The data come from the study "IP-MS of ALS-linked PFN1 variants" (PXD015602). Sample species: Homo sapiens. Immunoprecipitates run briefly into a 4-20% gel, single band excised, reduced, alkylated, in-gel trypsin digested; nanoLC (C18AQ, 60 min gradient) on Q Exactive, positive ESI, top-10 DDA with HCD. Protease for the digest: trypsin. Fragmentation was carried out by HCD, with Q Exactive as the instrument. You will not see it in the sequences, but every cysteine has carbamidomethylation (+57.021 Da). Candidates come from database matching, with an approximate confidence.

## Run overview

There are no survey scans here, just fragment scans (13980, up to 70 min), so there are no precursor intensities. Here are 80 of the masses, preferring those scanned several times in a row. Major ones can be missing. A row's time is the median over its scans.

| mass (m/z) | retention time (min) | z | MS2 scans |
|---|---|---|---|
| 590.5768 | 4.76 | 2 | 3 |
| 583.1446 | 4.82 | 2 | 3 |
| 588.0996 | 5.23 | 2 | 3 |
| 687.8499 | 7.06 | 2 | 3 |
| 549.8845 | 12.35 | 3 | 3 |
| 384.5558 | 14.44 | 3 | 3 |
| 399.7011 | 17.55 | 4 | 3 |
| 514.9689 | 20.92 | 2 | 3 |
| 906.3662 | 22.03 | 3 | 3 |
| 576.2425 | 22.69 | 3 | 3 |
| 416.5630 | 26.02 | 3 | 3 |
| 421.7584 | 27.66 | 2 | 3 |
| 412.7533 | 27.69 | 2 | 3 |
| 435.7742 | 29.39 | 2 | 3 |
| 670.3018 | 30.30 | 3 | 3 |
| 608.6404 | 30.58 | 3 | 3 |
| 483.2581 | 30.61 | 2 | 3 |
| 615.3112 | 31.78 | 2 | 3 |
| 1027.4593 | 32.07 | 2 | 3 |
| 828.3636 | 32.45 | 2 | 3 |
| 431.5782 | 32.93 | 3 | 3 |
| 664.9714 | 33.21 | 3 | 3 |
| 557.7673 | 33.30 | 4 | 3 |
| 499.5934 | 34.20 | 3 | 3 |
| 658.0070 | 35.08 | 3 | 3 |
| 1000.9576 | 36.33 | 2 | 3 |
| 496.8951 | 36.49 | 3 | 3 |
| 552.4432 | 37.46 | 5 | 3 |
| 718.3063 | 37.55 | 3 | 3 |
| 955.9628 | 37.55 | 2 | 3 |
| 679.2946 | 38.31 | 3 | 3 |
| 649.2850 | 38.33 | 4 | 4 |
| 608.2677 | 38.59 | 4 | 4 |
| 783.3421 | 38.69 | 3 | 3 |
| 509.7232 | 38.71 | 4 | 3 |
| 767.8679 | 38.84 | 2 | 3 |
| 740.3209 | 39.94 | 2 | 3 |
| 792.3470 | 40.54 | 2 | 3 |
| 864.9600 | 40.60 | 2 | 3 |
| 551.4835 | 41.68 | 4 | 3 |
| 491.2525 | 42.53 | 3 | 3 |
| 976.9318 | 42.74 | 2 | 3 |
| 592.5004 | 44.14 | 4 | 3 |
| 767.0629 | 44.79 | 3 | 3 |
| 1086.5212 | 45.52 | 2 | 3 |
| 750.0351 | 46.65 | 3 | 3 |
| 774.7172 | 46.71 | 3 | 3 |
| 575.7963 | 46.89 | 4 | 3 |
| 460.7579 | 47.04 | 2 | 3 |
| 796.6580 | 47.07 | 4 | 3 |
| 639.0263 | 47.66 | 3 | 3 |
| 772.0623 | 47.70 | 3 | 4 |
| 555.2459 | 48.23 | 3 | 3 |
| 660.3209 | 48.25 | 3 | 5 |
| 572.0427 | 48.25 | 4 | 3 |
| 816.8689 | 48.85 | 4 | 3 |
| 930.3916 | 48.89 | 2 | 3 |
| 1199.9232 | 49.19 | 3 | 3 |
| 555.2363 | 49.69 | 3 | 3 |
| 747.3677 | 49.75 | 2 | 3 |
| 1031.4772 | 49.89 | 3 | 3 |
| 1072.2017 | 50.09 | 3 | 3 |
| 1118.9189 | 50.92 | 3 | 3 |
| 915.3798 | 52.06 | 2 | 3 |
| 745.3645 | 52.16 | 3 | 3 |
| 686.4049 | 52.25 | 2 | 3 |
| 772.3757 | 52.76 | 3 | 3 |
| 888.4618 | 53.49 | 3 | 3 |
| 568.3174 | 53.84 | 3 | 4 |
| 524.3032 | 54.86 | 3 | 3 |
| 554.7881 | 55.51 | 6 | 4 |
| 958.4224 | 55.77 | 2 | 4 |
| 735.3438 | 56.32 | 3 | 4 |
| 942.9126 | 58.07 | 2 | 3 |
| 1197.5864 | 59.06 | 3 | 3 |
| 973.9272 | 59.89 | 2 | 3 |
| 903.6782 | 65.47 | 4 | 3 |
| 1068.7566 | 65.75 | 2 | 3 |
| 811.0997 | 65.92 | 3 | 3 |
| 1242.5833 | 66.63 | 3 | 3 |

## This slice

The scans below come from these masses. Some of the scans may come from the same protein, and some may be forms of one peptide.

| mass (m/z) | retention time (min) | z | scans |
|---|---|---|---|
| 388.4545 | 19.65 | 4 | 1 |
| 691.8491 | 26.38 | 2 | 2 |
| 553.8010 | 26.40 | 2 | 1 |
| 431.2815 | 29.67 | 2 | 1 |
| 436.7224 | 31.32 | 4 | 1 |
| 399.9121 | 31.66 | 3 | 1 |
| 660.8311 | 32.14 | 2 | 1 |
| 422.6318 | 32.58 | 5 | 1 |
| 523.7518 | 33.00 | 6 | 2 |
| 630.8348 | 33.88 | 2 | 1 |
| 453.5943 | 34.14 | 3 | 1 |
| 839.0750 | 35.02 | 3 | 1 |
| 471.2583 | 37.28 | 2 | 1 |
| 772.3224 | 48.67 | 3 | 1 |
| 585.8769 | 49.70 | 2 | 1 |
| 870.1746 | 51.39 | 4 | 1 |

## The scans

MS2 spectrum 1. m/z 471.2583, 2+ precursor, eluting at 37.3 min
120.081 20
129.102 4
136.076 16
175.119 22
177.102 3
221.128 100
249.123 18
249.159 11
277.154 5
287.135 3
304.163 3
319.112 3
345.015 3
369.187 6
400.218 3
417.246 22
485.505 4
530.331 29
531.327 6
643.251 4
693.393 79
Labelled peaks:
mz,ion
175.119,y1
304.163,y2
417.246,y3
530.331,y4
693.393,y5
249.123,b2
287.135,y2-NH3
400.218,y3-NH3
221.128,a2
249.159,internal YI-CO
277.154,internal YI
120.081,Imm-F
136.076,Imm-Y
Top candidate: TFYIIER
Certainty: 99%
Other contenders: none

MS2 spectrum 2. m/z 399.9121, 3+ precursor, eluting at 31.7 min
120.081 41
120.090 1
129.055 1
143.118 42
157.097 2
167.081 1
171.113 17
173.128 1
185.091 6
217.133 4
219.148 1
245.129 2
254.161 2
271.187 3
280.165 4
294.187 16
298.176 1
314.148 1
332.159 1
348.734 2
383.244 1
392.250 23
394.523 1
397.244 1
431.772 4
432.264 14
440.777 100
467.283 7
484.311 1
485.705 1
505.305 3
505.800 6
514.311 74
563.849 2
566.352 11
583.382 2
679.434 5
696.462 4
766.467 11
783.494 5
Labelled peaks:
mz,ion
783.494,y6
392.250,y6 2+
440.777,y7 2+
294.187,y7 3+
514.311,y8 2+
171.113,b2
766.467,y6-NH3
432.264,y7-NH3 2+
505.800,y8-NH3 2+
143.118,a2
217.133,internal FP-CO
245.129,internal FP
254.161,internal PR
120.081,Imm-F
Top candidate: GLFPRVKPQR
Certainty: 55%
Other contenders: none

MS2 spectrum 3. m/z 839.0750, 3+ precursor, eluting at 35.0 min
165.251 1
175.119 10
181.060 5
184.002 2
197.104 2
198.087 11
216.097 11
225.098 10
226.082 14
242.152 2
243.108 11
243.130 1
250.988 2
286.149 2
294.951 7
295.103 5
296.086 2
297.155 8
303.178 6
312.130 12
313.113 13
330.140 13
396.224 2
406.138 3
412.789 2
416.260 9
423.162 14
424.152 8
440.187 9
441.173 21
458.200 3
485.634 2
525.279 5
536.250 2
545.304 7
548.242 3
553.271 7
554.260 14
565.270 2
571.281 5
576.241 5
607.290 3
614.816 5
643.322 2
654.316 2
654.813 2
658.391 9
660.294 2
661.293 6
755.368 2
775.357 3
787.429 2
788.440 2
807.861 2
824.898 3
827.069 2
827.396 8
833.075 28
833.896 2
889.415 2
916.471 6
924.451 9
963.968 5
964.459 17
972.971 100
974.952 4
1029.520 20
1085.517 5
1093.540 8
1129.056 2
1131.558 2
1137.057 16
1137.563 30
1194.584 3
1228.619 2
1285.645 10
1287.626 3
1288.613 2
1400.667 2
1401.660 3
Labelled peaks: nothing assigned
Top candidate: no reliable match

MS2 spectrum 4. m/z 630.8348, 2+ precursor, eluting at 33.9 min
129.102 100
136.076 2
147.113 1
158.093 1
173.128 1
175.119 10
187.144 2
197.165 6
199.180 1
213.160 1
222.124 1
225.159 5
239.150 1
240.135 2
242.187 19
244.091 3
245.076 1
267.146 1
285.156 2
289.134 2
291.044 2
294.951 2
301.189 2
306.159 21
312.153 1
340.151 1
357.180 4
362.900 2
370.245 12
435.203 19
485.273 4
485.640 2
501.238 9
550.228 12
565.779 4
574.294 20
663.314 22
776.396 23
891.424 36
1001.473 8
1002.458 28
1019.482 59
Labelled peaks:
mz,ion
175.119,y1
306.159,y2
435.203,y3
550.228,y4
663.314,y5
776.396,y6
891.424,y7
1019.482,y8
574.294,y9 2+
242.187,b2
370.245,b3
485.273,b4
158.093,y1-NH3
289.134,y2-NH3
1001.473,y8-H2O
1002.458,y8-NH3
501.238,y8-H2O 2+
565.779,y9-NH3 2+
225.159,b2-NH3
244.091,internal QD
245.076,internal DE
357.180,internal QDI
Top candidate: LKQDILDEMR
Certainty: 99%
Other contenders: none

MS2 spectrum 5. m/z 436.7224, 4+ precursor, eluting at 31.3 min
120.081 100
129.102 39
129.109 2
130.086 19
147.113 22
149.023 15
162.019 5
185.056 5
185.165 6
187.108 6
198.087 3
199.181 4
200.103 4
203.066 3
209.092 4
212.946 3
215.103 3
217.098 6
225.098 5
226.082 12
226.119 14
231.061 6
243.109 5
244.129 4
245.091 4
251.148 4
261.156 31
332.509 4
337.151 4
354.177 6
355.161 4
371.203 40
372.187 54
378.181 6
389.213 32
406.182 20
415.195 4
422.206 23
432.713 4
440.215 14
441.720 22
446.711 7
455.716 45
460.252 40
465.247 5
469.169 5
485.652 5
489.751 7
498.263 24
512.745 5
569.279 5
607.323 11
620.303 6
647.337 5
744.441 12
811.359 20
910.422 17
Labelled peaks:
mz,ion
147.113,y1
261.156,y2
389.213,y3
460.252,y4
607.323,y5
231.061,b2
469.169,b4
811.359,b7
406.182,b7 2+
910.422,b8
455.716,b8 2+
569.279,b10 2+
129.102,y1-H2O
130.086,y1-NH3
244.129,y2-NH3
371.203,y3-H2O
372.187,y3-NH3
226.082,b4-H2O 2+
446.711,b8-H2O 2+
203.066,a2
187.108,internal VD-CO
200.103,internal AQ
215.103,internal VD
243.109,internal QN
120.081,Imm-F
Top candidate: DDTHKVDVINFAQNK
Certainty: 99%
Other contenders: none

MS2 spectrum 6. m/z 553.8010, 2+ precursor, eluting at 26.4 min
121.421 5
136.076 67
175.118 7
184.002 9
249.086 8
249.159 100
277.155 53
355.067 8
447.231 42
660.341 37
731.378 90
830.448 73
Labelled peaks:
mz,ion
175.118,y1
447.231,y4
660.341,y6
731.378,y7
830.448,y8
277.155,b2
249.159,a2
136.076,Imm-Y
Top candidate: LYVANVGTNR
Certainty: 99%
Other contenders: none

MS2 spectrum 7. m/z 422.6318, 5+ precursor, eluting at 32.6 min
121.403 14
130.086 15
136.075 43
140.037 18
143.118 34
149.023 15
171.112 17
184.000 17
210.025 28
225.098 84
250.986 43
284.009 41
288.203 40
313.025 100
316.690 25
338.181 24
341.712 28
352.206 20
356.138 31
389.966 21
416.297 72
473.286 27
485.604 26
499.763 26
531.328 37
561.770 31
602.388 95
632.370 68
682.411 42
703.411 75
Labelled peaks:
mz,ion
416.297,y3
531.328,y4
632.370,y5
316.690,y5 2+
703.411,y6
352.206,y6 2+
338.181,b3
130.086,y1-NH3
356.138,internal SHM
Top candidate: ISHMPSRPELSAVATDLRK isolated at M+1
Certainty: 90%
Other contenders: none

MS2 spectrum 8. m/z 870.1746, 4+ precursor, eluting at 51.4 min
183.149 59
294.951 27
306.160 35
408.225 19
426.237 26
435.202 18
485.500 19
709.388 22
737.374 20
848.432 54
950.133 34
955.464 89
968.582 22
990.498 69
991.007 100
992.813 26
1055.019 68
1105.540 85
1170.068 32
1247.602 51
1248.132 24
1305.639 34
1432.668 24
Labelled peaks:
mz,ion
306.160,y2
435.202,y3
990.498,y16 2+
1055.019,y17 2+
1105.540,y18 2+
955.464,y25 3+
426.237,internal PLSQ
991.007,y16 2+ isotope
Top candidate: STPLSQPSAN(deam)GVQTEGLDYDRLKQDILDEMR
Certainty: 50%
Other contenders: STPLSQPSANGVQ(deam)TEGLDYDRLKQDILDEMR (5%)
Same sequence; the site is what is uncertain.

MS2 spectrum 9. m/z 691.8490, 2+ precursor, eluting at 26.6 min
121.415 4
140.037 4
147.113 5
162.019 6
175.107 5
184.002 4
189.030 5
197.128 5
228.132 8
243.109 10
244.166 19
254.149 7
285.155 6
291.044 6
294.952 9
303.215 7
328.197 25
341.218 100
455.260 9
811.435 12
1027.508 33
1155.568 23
Labelled peaks:
mz,ion
147.113,y1
244.166,y2
341.218,y3
455.260,y4
811.435,y7
1027.508,y9
1155.568,y11
228.132,b3
285.155,b4
Top candidate: GGIGASENLENPPK
Certainty: 99%
Other contenders: none

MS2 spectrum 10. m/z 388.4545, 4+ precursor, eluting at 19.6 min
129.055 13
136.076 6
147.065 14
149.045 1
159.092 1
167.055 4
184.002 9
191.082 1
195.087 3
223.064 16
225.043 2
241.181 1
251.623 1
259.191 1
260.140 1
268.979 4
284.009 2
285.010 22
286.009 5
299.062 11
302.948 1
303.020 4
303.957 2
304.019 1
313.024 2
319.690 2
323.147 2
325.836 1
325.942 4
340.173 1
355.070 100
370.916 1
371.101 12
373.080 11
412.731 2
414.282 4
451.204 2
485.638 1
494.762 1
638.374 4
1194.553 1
Labelled peaks:
mz,ion
414.282,y3
638.374,y5
319.690,y5 2+
412.731,y6 2+
195.087,b2
323.147,b3
451.204,b4
136.076,Imm-Y
159.092,Imm-W
Top candidate: GHQQLYWSHPR(me)K
Certainty: 35%
Other contenders: none

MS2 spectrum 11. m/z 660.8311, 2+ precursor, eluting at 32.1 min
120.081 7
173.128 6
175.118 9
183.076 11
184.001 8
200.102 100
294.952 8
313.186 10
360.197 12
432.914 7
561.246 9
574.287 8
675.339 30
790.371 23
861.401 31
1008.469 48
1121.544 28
Labelled peaks:
mz,ion
175.118,y1
360.197,y3
574.287,y5
675.339,y6
790.371,y7
861.401,y8
1008.469,y9
1121.544,y10
200.102,b2
313.186,b3
183.076,b2-NH3
120.081,Imm-F
Top candidate: AQIFAN(deam)TVDNAR
Certainty: 99%
Other contenders: none

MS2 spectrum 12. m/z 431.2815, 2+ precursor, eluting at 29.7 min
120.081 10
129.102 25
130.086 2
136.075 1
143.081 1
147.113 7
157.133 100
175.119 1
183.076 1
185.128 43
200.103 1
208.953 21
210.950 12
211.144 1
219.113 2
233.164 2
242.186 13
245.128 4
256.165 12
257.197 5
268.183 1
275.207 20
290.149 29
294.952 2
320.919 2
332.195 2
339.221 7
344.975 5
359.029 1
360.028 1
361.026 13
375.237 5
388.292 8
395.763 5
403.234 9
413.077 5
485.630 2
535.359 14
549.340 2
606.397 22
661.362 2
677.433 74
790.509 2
Labelled peaks:
mz,ion
147.113,y1
275.207,y2
388.292,y3
535.359,y4
268.183,y4 2+
606.397,y5
677.433,y6
339.221,y6 2+
395.763,y7 2+
185.128,b2
256.165,b3
129.102,y1-H2O
130.086,y1-NH3
257.197,y2-H2O
157.133,a2
143.081,internal AA
219.113,internal AF
242.186,internal LK
290.149,internal AAF
332.195,internal AFL
403.234,internal LAAF
120.081,Imm-F
Top candidate: ALAAFLKK
Certainty: 99%
Other contenders: none

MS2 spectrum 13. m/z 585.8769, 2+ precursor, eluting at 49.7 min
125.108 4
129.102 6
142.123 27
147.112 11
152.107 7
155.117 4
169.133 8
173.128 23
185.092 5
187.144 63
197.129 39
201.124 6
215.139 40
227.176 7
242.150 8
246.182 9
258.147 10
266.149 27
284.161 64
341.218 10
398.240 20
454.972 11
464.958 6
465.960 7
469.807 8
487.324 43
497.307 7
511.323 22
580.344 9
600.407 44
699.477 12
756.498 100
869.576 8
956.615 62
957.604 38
Labelled peaks:
mz,ion
147.112,y1
246.182,y2
487.324,y5
600.407,y6
699.477,y7
756.498,y8
869.576,y9
956.615,y10
215.139,b2
129.102,y1-H2O
469.807,y10-H2O 2+
197.129,b2-H2O
284.161,b3-H2O
187.144,a2
173.128,internal SL-CO
201.124,internal SL
242.150,internal IGA
258.147,internal SLG
341.218,internal VIGA
Top candidate: LTSLGVIGALVK
Certainty: 99%
Other contenders: none

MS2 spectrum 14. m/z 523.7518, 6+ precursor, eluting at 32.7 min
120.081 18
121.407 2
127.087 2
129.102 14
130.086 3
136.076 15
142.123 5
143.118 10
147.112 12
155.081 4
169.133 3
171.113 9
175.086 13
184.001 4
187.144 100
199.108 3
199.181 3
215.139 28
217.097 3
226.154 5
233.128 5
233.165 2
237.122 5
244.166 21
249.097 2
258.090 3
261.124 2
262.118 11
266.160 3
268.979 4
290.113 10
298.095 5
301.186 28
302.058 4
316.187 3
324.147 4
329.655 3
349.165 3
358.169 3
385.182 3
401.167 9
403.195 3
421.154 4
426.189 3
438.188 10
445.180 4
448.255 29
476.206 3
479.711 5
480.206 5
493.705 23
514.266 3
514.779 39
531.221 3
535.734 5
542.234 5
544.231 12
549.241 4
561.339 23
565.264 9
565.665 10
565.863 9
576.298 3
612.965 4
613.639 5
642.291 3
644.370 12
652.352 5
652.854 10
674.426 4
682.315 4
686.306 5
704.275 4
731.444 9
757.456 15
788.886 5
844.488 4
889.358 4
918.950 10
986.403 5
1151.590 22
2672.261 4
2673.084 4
Labelled peaks:
mz,ion
147.112,y1
244.166,y2
301.186,y3
448.255,y4
561.339,y5
674.426,y6
731.444,y7
1151.590,y10
576.298,y10 2+
788.886,y13 2+
918.950,y15 2+
612.965,y15 3+
215.139,b2
316.187,b3
129.102,y1-H2O
130.086,y1-NH3
226.154,y2-H2O
642.291,b13-H2O 2+
187.144,a2
127.087,internal PG-CO
143.118,internal GI-CO
155.081,internal PG
171.113,internal GI
199.108,internal TP
233.128,internal PY-CO
258.090,internal PC
261.124,internal PY
266.160,internal HK
298.095,internal CH
421.154,internal PYC
426.189,internal CHK
549.241,internal PGGHAE
686.306,internal PYCHK
120.081,Imm-F
136.076,Imm-Y
Top candidate: TLTPGGHAEHDGQPYCHKPCYGILFGPK
Certainty: 90%
Other contenders: none

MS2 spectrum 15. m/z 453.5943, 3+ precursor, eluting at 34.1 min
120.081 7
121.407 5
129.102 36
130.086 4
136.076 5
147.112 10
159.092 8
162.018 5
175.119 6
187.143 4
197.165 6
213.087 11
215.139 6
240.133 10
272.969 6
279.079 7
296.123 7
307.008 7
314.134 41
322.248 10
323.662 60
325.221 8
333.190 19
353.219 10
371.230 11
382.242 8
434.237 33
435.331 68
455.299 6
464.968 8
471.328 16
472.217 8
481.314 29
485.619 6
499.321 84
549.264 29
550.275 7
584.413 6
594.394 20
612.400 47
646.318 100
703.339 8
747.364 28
Labelled peaks:
mz,ion
147.112,y1
333.190,y2
434.237,y3
549.264,y4
646.318,y5
323.662,y5 2+
747.364,y6
499.321,b5
612.400,b6
129.102,y1-H2O
130.086,y1-NH3
382.242,b4-H2O
481.314,b5-H2O
594.394,b6-H2O
471.328,a5
584.413,a6
187.143,internal IT-CO
213.087,internal PD
215.139,internal IT
296.123,internal TPD-H2O
314.134,internal TPD
371.230,internal LGTV
159.092,Imm-W
Top candidate: KLGTVITPDTWK
Certainty: 99%
Other contenders: none

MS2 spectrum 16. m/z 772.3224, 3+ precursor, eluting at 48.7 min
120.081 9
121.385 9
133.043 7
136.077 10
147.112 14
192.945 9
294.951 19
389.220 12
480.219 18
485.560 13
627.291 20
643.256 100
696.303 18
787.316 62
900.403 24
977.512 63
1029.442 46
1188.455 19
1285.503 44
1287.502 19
Labelled peaks:
mz,ion
787.316,y6
1029.442,y8
1285.503,b11
120.081,Imm-F
133.043,Imm-C(cam)
136.077,Imm-Y
Top candidate: LSDLPSCYM(ox)SDIEFEFTED isolated at M+1
Certainty: 55%
Other contenders: none

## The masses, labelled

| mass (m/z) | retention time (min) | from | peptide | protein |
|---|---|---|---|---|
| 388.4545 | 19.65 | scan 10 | GHQQLYWSHPR(me)K (only a guess) | RPS29, if the peptide is right |
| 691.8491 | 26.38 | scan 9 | GGIGASENLENPPK | SEC16A |
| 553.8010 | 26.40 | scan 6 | LYVANVGTNR | TAB1 |
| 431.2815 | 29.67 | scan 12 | ALAAFLKK | RPS19 |
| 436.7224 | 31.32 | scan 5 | DDTHKVDVINFAQNK | SEC16A |
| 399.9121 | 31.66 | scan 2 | GLFPRVKPQR (uncertain) | PPP1R13L, if the peptide is right |
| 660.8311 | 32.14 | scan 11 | AQIFAN(deam)TVDNAR | KRT18 (or a close relative) |
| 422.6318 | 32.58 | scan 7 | ISHMPSRPELSAVATDLRK isolated at M+1 | RND3 |
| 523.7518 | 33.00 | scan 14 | TLTPGGHAEHDGQPYCHKPCYGILFGPK | CRIP2 |
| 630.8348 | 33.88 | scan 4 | LKQDILDEMR | ENAH |
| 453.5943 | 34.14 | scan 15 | KLGTVITPDTWK | CRIPT |
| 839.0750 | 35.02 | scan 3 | unknown | - |
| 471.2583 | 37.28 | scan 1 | TFYIIER | TRAPPC5 |
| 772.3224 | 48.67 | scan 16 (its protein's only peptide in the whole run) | LSDLPSCYM(ox)SDIEFEFTED isolated at M+1 (uncertain) | MTBP, if the peptide is right (rests on one peptide) |
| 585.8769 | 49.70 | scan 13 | LTSLGVIGALVK | CNOT9 |
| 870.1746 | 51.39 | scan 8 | STPLSQPSAN(deam)GVQTEGLDYDRLKQDILDEMR (uncertain) | ENAH, if the peptide is right |

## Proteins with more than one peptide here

- Scans 5 and 9: 2 peptides of Protein transport protein Sec16A (SEC16A, O15027). These scans cover residues 783-796 and 1504-1518 of its 2357 residues.